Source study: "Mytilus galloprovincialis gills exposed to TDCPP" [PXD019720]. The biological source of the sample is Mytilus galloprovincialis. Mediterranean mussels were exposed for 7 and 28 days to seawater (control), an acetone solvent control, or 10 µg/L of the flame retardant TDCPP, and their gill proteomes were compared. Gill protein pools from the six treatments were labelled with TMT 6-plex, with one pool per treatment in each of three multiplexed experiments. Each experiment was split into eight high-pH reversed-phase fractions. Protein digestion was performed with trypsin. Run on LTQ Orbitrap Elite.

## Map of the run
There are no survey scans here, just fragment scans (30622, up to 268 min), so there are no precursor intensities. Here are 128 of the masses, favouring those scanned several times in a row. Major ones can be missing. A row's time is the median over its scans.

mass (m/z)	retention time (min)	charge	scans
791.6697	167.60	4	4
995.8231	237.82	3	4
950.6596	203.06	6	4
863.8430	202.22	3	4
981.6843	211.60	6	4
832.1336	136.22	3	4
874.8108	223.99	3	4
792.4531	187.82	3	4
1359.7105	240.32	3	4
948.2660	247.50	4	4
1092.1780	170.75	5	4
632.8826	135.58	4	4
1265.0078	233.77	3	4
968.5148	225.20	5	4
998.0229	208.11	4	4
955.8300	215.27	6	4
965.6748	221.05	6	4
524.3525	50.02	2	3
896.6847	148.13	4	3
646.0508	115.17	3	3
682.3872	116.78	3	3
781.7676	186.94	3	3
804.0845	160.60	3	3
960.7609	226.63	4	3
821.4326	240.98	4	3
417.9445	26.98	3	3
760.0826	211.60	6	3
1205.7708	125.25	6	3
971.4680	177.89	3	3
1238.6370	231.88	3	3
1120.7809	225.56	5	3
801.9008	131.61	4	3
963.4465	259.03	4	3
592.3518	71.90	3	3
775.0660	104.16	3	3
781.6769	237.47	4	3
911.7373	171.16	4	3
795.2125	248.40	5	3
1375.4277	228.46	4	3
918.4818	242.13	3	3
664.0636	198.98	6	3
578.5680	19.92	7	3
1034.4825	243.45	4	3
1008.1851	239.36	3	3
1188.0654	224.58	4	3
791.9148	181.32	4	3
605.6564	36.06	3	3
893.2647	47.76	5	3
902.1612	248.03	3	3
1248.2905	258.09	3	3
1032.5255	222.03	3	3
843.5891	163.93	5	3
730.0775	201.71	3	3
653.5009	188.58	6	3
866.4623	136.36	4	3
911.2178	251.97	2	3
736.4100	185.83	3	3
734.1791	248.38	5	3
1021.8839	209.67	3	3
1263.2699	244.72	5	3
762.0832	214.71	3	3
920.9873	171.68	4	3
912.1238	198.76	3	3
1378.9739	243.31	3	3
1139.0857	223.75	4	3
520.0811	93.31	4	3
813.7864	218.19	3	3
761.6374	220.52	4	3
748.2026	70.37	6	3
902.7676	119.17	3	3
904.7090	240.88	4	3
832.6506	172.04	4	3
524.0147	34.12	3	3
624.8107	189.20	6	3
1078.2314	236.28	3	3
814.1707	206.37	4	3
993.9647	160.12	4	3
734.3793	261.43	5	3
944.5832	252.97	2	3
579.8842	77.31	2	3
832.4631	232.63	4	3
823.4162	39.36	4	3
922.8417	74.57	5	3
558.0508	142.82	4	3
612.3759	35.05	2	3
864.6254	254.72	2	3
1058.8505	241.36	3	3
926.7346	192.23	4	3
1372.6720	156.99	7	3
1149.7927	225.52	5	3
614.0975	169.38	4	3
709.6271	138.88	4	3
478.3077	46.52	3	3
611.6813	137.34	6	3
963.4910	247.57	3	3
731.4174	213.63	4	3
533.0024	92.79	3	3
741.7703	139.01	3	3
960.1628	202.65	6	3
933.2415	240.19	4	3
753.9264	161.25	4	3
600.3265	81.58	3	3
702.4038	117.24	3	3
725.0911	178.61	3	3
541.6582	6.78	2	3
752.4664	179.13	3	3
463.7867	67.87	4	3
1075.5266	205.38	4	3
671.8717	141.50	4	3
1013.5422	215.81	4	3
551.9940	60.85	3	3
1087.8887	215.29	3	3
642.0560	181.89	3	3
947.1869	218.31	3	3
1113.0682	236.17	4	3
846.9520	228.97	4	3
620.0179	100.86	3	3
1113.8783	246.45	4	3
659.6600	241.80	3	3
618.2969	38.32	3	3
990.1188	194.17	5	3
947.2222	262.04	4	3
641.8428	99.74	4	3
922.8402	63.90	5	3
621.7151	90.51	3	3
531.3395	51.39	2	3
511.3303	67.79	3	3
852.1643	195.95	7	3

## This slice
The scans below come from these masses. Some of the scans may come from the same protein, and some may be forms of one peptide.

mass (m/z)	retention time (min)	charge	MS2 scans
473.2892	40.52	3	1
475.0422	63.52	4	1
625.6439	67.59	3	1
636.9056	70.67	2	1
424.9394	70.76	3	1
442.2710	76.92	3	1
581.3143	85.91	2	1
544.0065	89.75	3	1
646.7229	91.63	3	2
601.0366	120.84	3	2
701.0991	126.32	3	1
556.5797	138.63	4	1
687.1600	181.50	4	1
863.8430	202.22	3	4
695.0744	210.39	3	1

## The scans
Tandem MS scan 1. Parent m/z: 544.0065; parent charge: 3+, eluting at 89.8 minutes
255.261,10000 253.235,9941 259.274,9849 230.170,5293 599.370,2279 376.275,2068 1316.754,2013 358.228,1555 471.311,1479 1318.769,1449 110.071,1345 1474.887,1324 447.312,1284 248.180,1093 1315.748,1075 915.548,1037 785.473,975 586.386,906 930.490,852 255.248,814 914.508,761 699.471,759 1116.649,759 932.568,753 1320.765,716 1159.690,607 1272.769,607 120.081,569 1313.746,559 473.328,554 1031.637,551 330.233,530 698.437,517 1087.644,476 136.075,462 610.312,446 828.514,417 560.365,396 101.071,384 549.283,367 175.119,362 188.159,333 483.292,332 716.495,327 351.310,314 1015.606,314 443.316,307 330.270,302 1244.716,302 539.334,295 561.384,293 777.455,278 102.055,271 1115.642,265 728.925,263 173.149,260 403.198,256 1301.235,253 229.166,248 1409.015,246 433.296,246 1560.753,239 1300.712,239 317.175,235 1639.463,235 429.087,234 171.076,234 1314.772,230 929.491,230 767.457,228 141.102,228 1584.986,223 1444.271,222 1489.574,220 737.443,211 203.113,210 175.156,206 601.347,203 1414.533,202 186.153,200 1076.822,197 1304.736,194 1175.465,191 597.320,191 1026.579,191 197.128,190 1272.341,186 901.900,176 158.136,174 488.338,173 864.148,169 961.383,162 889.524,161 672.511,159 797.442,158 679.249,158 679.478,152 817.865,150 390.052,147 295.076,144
Candidates, best first: {"(+229.16)-QLQVSELRAK(+229.16)": "99%"}
Peaks accounted for:
mz,ion
230.170,intact tag
599.370,b3
376.275,y1
358.228,b1
471.311,b2
447.312,y2
915.548,y6-NH3
785.473,b5
586.386,y3-NH3
914.508,b6
699.471,y4-NH3
932.568,y6
1159.690,y8
1272.769,y9
1031.637,y7
330.233,a1
698.437,b4
828.514,y5-NH3
101.071,imm(Q)
716.495,y4
443.316,a2
102.055,imm(E)
767.457,b5-H2O

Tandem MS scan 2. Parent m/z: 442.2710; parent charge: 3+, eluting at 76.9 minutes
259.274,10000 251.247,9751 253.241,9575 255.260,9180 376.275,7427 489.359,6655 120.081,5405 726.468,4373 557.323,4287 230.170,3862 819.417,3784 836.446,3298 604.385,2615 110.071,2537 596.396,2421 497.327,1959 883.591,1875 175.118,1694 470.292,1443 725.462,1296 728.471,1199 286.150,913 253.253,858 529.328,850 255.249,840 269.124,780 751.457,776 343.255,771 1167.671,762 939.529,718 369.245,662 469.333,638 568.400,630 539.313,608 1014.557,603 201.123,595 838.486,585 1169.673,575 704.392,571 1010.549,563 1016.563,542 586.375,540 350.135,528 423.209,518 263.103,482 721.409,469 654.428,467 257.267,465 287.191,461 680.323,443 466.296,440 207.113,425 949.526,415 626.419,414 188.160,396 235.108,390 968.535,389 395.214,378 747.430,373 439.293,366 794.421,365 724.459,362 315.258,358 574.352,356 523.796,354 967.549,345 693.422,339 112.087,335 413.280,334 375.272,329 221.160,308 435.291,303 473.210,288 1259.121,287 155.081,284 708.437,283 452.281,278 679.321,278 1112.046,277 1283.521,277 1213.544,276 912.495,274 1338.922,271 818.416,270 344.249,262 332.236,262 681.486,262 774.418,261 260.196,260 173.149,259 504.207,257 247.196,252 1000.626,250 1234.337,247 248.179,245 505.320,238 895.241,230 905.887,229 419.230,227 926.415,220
Candidates, best first: {"(+229.16)-RTSFDLK(+229.16)": "99%"}
Peaks accounted for:
mz,ion
376.275,y1
489.359,y2
120.081,imm(F)
557.323,b3-NH3
230.170,intact tag
819.417,b5-NH3
836.446,b5
604.385,y3
470.292,b2-NH3
751.457,y4
939.529,y6
838.486,y5
704.392,b4-NH3
586.375,y3-H2O
350.135,int(SFD)
721.409,b4
949.526,b6
574.352,b3
693.422,a4
112.087,imm(R-NH3)

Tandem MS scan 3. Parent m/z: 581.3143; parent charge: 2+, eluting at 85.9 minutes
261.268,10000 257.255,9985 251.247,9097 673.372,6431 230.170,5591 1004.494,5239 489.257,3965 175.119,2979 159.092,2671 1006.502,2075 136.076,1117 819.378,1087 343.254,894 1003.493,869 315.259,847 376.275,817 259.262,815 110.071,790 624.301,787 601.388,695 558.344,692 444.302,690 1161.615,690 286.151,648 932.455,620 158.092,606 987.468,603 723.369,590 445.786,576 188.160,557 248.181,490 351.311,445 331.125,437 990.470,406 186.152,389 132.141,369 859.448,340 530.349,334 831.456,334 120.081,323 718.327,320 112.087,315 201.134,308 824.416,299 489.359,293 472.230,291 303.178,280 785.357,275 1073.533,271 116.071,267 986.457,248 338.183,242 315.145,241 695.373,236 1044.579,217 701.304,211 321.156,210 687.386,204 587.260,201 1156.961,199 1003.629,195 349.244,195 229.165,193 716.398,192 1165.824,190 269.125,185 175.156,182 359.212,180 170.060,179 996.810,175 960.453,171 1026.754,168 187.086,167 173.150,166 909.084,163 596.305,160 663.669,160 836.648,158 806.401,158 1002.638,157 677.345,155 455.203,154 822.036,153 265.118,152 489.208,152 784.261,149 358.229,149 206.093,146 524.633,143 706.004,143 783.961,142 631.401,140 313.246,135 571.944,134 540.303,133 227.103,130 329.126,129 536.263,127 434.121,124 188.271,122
Candidates, best first: {"(+229.16)-LTNDWQR": "99%"}
Peaks accounted for:
mz,ion
673.372,b4
230.170,intact tag
489.257,y3
175.119,y1
159.092,imm(W)
819.378,y6
343.254,b1
315.259,a1
558.344,b3
444.302,b2
1161.615,p
286.151,y2-NH3
158.092,y1-NH3
331.125,int(TND)
859.448,b5
530.349,a3
831.456,a5
718.327,y5
112.087,imm(R-NH3)
472.230,y3-NH3
303.178,y2
701.304,y5-NH3
587.260,y4-NH3
Further peaks fit a co-eluting peptide: (+229.16)-FC(+57.02)SVTYR, charge 2, m/z 581.30; its peaks: y2 338.183, b3 624.301, b4 723.369, y6 785.357, b5 824.416

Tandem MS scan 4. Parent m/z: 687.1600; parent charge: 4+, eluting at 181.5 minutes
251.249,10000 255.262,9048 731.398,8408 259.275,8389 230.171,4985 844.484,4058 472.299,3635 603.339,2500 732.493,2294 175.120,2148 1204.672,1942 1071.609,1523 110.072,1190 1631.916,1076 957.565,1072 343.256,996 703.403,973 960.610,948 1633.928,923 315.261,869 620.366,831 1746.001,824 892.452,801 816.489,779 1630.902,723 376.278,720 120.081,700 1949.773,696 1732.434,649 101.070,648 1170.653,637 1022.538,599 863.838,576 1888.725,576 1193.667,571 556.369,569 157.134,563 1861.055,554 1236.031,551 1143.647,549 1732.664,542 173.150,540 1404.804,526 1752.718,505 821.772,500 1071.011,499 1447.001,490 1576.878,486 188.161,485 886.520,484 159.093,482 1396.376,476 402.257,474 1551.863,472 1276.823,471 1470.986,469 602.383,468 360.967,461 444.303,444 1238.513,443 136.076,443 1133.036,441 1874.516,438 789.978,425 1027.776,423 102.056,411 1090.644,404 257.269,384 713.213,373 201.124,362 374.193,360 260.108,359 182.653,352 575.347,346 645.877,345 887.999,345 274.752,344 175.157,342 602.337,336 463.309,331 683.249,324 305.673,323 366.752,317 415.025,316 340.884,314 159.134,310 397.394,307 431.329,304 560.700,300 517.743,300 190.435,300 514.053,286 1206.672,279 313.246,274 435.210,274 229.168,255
Candidates, best first: {"(+229.16)-LEMQIINLK(+229.16)EDLDLSK(+229.16)R": "99%"}
Peaks accounted for:
mz,ion
731.398,b4
230.171,intact tag
844.484,b5
472.299,b2
603.339,b3
732.493,y4
175.120,y1
1204.672,y8
1071.609,b7
957.565,b6
343.256,b1
703.403,a4
960.610,y6
315.261,a1
816.489,a5
101.070,imm(Q)
1193.667,y16-NH3(2+)
886.520,y11-NH3(2+)
602.383,y3-NH3
444.303,a2
102.056,imm(E)
575.347,a3
602.337,int(K(+229.16)ED)
366.752,y4(2+)

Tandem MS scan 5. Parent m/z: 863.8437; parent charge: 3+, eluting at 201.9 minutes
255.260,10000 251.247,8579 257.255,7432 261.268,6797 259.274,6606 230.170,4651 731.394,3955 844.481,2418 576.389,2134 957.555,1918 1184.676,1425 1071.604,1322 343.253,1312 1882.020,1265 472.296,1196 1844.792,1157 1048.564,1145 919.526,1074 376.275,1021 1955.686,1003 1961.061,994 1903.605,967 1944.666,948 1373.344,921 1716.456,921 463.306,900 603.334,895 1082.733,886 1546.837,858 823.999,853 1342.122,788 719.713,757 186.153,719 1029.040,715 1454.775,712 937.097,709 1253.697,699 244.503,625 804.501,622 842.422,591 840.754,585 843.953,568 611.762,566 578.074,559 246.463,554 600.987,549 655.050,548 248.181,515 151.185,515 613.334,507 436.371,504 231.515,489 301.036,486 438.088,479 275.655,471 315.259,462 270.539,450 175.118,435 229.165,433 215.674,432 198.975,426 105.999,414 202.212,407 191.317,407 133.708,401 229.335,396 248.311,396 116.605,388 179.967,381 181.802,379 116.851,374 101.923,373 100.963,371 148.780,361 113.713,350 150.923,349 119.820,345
Relative to scan 4, the neutral mass is about 156.10 Da lighter. Recurring here: scan 4's b1, b2, b3, b4, b5, b6 and b7. Moved by the same mass: that scan's y4 to 576.389 (y3 here), y6 to 804.501 (y5 here), y8 to 1048.564 (y7 here).
Candidates, best first: {"(+229.16)-LEMQIINLK(+229.16)EDLDLSK(+229.16)": "99%"}
Peaks accounted for:
mz,ion
230.170,intact tag
731.394,b4
844.481,b5
576.389,y3
957.555,b6
1184.676,b8
1071.604,b7
343.253,b1
472.296,b2
1048.564,y7
919.526,y6
376.275,y1
463.306,y2
603.334,b3
804.501,y5
315.259,a1

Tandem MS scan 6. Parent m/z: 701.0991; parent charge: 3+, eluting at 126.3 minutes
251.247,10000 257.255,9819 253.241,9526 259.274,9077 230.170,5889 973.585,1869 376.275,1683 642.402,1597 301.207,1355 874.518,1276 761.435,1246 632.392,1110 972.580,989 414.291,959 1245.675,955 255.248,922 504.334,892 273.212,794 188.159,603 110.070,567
Candidates, best first: {"(+229.16)-ALLDK(+229.16)EVLEQQK(+229.16)": "99%"}
Peaks accounted for:
mz,ion
230.170,intact tag
973.585,y6
376.275,y1
642.402,b4
301.207,b1
874.518,y5
761.435,y4
632.392,y3
414.291,b2
504.334,y2
273.212,a1

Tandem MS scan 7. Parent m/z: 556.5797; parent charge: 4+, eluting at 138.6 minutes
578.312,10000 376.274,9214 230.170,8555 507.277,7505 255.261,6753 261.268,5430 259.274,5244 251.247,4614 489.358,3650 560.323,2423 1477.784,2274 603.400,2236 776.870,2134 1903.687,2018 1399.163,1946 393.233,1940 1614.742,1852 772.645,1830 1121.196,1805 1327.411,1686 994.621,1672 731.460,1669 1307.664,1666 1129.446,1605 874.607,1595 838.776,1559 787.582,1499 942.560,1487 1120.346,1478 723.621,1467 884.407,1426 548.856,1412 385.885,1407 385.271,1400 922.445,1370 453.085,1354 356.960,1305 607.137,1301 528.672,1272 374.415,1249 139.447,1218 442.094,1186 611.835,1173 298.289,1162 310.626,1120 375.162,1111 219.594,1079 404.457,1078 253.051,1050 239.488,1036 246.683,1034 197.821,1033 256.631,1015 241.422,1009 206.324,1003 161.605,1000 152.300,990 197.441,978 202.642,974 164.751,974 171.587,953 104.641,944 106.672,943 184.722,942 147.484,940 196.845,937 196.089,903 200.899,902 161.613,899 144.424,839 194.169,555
Candidates, best first: {"(+229.16)-YNALSDK(+229.16)LEQNLK(+229.16)": "99%"}
Peaks accounted for:
mz,ion
578.312,b3
376.274,y1
230.170,intact tag
507.277,b2
489.358,y2
560.323,int(SDK(+229.16))
603.400,y3
393.233,b1
731.460,y4

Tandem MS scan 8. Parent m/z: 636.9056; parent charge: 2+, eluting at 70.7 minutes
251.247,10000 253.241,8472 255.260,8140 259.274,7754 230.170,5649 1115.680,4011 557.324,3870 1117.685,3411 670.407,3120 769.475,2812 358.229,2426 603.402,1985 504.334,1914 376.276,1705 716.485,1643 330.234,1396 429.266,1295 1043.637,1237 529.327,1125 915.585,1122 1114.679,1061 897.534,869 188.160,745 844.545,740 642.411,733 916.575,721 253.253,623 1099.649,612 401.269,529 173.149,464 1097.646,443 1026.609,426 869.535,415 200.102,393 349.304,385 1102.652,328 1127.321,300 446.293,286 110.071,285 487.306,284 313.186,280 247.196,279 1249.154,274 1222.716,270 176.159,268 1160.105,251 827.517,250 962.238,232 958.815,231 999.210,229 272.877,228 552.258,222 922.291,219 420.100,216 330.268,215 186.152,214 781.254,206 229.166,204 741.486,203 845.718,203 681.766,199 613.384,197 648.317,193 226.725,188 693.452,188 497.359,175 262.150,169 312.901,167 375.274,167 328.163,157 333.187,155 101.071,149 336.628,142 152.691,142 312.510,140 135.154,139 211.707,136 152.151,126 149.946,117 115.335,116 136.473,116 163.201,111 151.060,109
Candidates, best first: {"(+229.16)-QAQLVQK(+229.16)": "99%"}
Peaks accounted for:
mz,ion
230.170,intact tag
557.324,b3
670.407,b4
769.475,b5
358.229,b1
603.402,y3
504.334,y2
376.276,y1
716.485,y4
330.234,a1
429.266,b2
529.327,a3
915.585,y6
897.534,b6
844.545,y5
642.411,a4
401.269,a2
869.535,a6
487.306,y2-NH3
313.186,int(AQL)
827.517,y5-NH3
741.486,a5
101.071,imm(Q)

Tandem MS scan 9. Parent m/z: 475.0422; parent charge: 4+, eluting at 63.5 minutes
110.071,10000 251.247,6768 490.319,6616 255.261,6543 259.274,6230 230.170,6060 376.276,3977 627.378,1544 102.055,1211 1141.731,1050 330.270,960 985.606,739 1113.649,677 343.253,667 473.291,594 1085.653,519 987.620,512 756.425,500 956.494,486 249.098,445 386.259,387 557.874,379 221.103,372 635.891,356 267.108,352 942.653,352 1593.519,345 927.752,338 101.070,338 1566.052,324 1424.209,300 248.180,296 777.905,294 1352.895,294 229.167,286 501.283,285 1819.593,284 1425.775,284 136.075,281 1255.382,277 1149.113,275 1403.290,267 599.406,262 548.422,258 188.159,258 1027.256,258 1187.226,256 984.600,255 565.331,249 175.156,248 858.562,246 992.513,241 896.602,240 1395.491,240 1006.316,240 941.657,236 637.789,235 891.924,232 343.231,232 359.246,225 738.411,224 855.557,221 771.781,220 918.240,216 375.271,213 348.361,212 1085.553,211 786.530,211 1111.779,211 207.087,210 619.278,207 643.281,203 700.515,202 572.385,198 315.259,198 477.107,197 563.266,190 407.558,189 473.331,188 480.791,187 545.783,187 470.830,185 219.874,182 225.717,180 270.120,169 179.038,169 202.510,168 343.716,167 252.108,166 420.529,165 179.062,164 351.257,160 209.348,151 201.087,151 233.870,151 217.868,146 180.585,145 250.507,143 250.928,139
Candidates, best first: {"(+229.16)-LK(+229.16)IQAEEHNK(+229.16)": "99%"}
Peaks accounted for:
mz,ion
110.071,imm(H)
490.319,y2
230.170,intact tag
376.276,y1
627.378,y3
102.055,imm(E)
1141.731,b6
343.253,b1
473.291,y2-NH3
756.425,y4
956.494,y6
635.891,b7(2+)
101.070,imm(Q)
599.406,int(K(+229.16)IQ)
941.657,b4
359.246,y1-NH3
738.411,y4-H2O
700.515,b2
315.259,a1

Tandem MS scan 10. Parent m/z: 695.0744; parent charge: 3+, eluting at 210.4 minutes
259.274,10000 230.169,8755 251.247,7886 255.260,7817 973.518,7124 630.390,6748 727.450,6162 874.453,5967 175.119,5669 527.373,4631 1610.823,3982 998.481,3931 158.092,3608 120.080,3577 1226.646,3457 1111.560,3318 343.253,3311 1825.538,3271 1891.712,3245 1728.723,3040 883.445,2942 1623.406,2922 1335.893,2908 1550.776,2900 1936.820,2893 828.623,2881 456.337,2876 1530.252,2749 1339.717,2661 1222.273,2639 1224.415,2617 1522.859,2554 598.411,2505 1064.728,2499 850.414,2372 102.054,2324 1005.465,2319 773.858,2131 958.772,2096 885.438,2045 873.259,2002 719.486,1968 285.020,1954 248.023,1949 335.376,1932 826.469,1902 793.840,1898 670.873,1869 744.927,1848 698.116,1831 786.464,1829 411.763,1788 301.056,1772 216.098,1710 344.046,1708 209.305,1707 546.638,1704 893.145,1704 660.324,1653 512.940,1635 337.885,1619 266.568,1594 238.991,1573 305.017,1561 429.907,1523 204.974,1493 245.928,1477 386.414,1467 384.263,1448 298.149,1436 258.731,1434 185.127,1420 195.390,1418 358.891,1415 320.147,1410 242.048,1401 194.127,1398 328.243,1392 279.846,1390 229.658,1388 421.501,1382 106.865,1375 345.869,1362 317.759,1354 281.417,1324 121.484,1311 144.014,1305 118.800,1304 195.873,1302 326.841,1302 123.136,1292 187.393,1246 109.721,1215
Candidates, best first: {"(+229.16)-ILAAELNRVEDLLAASR": "99%"}
Peaks accounted for:
mz,ion
230.169,intact tag
973.518,y9
630.390,y6
727.450,b5
874.453,y8
175.119,y1
527.373,b3
1610.823,y15-NH3
158.092,y1-NH3
1226.646,y11-NH3
343.253,b1
456.337,b2
1339.717,y12-NH3
598.411,b4
102.054,imm(E)

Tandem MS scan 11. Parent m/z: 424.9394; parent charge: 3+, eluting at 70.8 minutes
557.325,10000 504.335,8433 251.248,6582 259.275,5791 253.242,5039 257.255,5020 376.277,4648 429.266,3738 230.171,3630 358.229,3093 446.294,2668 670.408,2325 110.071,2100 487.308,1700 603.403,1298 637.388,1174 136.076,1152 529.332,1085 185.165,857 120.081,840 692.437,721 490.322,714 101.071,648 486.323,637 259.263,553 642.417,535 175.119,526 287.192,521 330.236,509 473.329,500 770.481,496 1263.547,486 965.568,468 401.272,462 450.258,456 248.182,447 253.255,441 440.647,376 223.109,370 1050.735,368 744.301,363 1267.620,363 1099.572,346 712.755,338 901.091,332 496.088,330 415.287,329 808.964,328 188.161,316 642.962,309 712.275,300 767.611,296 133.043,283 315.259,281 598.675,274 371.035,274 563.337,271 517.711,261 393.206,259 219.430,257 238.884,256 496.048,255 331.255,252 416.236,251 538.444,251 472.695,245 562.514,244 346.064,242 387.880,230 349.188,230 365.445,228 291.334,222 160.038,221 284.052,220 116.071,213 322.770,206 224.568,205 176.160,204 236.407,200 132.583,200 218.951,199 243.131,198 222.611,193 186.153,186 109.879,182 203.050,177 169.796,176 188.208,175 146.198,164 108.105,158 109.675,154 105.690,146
The same neutral mass as scan 8, in a different charge state and at about the same time. Shared peaks include that scan's b1, b2, b3, b4, y1, y2 and y3.
Candidates, best first: {"(+229.16)-QAQLVQK(+229.16)": "98%"}
Peaks accounted for:
mz,ion
557.325,b3
504.335,y2
376.277,y1
429.266,b2
230.171,intact tag
358.229,b1
670.408,b4
487.308,y2-NH3
603.403,y3
529.332,a3
101.071,imm(Q)
486.323,y2-H2O
642.417,a4
330.236,a1
401.272,a2

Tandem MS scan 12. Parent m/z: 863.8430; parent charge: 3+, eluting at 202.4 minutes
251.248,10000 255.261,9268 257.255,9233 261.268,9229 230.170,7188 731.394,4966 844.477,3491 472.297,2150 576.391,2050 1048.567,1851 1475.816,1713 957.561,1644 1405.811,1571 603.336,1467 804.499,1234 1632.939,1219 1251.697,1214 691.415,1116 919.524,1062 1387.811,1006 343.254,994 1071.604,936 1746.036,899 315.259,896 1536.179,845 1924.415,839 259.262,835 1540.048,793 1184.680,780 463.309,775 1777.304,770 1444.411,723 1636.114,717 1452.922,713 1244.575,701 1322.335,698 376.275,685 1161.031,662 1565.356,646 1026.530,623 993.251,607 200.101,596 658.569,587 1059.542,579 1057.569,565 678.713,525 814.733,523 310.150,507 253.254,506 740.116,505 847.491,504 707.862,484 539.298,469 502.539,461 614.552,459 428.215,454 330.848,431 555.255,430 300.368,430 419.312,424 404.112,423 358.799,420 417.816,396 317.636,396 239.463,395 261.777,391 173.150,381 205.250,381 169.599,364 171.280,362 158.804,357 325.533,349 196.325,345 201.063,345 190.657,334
Same precursor as scan 5 and at about the same time. Shared peaks include scan 5's b7, b8, y1, y2, y3, y5, y6 and y7.
Candidates, best first: {"(+229.16)-LEMQIINLK(+229.16)EDLDLSK(+229.16)": "99%"}
Peaks accounted for:
mz,ion
230.170,intact tag
731.394,b4
844.477,b5
472.297,b2
576.391,y3
1048.567,y7
957.561,b6
603.336,b3
804.499,y5
1632.939,y10
691.415,y4
919.524,y6
1387.811,y8-H2O
343.254,b1
1071.604,b7
1746.036,y11
315.259,a1
1184.680,b8
463.309,y2
376.275,y1

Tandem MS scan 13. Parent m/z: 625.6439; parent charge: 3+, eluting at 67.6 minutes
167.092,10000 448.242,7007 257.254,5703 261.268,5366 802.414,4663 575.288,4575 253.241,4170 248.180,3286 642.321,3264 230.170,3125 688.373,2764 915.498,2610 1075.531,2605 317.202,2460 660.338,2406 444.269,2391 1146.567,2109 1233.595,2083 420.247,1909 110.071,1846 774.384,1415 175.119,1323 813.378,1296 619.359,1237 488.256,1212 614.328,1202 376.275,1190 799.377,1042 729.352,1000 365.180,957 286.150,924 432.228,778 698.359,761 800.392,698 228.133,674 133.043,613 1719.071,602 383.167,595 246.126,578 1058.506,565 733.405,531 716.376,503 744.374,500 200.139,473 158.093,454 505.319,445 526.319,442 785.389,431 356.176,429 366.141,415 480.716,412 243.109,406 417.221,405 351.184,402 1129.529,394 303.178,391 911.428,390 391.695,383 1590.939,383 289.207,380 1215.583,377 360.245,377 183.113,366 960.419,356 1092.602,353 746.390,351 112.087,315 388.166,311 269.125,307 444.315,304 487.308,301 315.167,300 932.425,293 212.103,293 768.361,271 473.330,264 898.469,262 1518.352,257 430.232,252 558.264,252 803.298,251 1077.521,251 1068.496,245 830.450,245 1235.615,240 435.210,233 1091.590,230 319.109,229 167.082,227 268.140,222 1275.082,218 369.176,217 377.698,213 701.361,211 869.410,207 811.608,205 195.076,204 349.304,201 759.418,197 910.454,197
Candidates, best first: {"(+229.16)-SMH(+57.02)SAC(+57.02)LNLSANQR": "90%"}
Peaks accounted for:
mz,ion
448.242,b2
802.414,y7
575.288,y5
642.321,b3
230.170,intact tag
688.373,y6
915.498,y8
1075.531,y9
317.202,b1
1146.567,y10
1233.595,y11
420.247,a2
110.071,imm(H)
175.119,y1
488.256,y4
614.328,a3
729.352,b4
365.180,b4(2+)
286.150,y2-NH3
800.392,b5
228.133,int(LN)
133.043,imm(C(cam))
1058.506,y9-NH3
200.139,int(LN-CO)
158.093,y1-NH3
785.389,y7-NH3
356.176,b4-H2O(2+)
480.716,b6(2+)
243.109,int(NQ)
417.221,y3
1129.529,y10-NH3
303.178,y2
391.695,b5-H2O(2+)
289.207,a1
1215.583,y11-H2O
960.419,b6
112.087,imm(R-NH3)
388.166,int(C(+57.02)LN)
315.167,int(NLS)
932.425,a6
898.469,y8-NH3
430.232,b2-H2O
558.264,y5-NH3
319.109,int(SAC(+57.02))
701.361,a4

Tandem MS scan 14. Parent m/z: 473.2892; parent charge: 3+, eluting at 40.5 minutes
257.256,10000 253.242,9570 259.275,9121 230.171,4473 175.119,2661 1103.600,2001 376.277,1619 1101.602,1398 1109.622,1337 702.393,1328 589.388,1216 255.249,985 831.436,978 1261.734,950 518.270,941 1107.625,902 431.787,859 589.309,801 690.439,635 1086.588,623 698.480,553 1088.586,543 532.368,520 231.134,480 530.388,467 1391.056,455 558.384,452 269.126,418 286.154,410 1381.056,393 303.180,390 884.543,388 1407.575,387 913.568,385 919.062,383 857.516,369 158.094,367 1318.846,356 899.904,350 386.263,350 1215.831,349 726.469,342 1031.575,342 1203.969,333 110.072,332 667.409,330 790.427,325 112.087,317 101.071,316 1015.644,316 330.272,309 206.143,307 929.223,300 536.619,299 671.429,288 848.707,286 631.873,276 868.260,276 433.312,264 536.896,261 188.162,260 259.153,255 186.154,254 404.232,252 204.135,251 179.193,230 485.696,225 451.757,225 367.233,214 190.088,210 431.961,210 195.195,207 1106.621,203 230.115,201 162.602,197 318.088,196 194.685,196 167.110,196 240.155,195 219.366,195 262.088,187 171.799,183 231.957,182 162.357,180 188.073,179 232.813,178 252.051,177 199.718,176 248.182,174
Candidates, best first: {"(+229.16)-K(+229.16)ELANTQR": "90%"}
Peaks accounted for:
mz,ion
230.171,intact tag
175.119,y1
702.393,y6
831.436,y7
518.270,y4
589.309,y5
286.154,y2-NH3
303.180,y2
158.094,y1-NH3
112.087,imm(R-NH3)
101.071,imm(Q)
404.232,y3

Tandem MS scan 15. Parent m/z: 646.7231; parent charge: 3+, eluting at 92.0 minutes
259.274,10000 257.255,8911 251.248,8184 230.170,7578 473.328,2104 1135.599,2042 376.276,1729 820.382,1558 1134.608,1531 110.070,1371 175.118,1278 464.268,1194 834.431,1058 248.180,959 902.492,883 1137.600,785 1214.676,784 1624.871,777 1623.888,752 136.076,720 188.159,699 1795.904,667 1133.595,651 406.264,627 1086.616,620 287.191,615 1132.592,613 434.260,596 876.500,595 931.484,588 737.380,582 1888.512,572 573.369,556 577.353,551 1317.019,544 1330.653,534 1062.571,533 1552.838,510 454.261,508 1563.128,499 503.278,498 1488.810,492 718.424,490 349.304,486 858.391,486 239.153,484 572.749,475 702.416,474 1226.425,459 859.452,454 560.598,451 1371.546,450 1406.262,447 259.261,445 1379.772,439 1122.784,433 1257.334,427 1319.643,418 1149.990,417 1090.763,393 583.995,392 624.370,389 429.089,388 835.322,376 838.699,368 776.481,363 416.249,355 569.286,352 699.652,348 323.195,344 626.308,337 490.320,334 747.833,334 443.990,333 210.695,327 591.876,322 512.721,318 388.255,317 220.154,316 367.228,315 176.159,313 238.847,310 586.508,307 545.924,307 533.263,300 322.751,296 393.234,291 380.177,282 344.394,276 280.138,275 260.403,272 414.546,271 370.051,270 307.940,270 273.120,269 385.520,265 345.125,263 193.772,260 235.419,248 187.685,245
Candidates, best first: {"(+229.16)-HK(+229.16)QALAEELVSVR": "90%"}
Peaks accounted for:
mz,ion
230.170,intact tag
110.070,imm(H)
175.118,y1
902.492,y8
1214.676,y11
1086.616,y10
287.191,y5(2+)
573.369,y5
702.416,y6
367.228,b1

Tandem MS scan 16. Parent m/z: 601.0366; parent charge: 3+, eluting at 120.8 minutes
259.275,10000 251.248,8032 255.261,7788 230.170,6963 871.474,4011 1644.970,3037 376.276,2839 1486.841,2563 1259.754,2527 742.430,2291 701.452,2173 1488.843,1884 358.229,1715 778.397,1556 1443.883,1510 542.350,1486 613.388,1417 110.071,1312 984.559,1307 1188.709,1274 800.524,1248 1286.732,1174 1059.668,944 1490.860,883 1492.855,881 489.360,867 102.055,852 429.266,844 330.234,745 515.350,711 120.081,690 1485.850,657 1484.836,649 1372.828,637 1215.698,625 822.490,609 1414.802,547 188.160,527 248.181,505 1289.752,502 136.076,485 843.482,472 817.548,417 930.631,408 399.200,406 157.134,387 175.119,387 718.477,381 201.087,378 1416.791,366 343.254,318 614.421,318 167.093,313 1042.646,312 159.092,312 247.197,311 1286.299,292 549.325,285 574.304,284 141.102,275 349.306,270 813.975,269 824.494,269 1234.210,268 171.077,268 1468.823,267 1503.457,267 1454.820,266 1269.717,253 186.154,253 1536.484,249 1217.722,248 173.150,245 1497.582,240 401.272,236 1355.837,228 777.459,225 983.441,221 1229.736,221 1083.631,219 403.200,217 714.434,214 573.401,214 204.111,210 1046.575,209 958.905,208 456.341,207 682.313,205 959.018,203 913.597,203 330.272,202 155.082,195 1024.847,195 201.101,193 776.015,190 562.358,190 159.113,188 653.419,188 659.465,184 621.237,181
Candidates, best first: {"(+229.16)-QALAEELVSVRK(+229.16)": "99%"}
Peaks accounted for:
mz,ion
230.170,intact tag
871.474,b6
376.276,y1
1259.754,y9
742.430,b5
701.452,y4-NH3
358.229,b1
1443.883,y11
542.350,b3
613.388,b4
984.559,b7
1188.709,y8
800.524,y5-NH3
1059.668,y7
102.055,imm(E)
429.266,b2
330.234,a1
515.350,y2-NH3
1372.828,y10
843.482,a6
817.548,y5
930.631,y6
718.477,y4
614.421,y3-NH3
1042.646,y7-NH3
1269.717,b10
401.272,a2
1083.631,b8
714.434,a5
913.597,y6-NH3

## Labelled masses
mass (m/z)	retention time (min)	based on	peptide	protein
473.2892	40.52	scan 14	(+229.16)-K(+229.16)ELANTQR	Rootletin (A0A8B6DTX0)
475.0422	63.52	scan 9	(+229.16)-LK(+229.16)IQAEEHNK(+229.16)	Rootletin (A0A8B6DTX0)
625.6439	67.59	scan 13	(+229.16)-SMH(+57.02)SAC(+57.02)LNLSANQR	Rootletin (A0A8B6DTX0)
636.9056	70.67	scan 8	(+229.16)-QAQLVQK(+229.16)	Rootletin (A0A8B6DTX0)
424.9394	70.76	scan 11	(+229.16)-QAQLVQK(+229.16)	Rootletin (A0A8B6DTX0)
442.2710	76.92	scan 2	(+229.16)-RTSFDLK(+229.16)	Rootletin (A0A8B6DTX0)
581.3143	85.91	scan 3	(+229.16)-LTNDWQR	Rootletin (A0A8B6DTX0)
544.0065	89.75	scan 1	(+229.16)-QLQVSELRAK(+229.16)	Rootletin (A0A8B6DTX0)
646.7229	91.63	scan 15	(+229.16)-HK(+229.16)QALAEELVSVR	Rootletin (A0A8B6DTX0)
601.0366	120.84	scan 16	(+229.16)-QALAEELVSVRK(+229.16)	Rootletin (A0A8B6DTX0)
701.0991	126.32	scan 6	(+229.16)-ALLDK(+229.16)EVLEQQK(+229.16)	Rootletin (A0A8B6DTX0)
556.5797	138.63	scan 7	(+229.16)-YNALSDK(+229.16)LEQNLK(+229.16)	Rootletin (A0A8B6DTX0)
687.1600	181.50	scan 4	(+229.16)-LEMQIINLK(+229.16)EDLDLSK(+229.16)R	Rootletin (A0A8B6DTX0)
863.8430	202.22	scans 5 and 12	(+229.16)-LEMQIINLK(+229.16)EDLDLSK(+229.16)	Rootletin (A0A8B6DTX0)
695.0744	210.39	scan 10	(+229.16)-ILAAELNRVEDLLAASR	Rootletin (A0A8B6DTX0)

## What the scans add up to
- Scans 1, 2, 3, 4, 5, 6, 7, 8, 9, 10, 11, 12, 13, 14, 15 and 16: 14 peptides of Rootletin (MGAL_10B030738, A0A8B6DTX0). These scans cover residues 110-126, 136-148, 193-199, 298-304, 372-385, 444-453, 571-580, 605-621, 731-742, 881-894, 1361-1367 and 1382-1389 of its 1630 residues.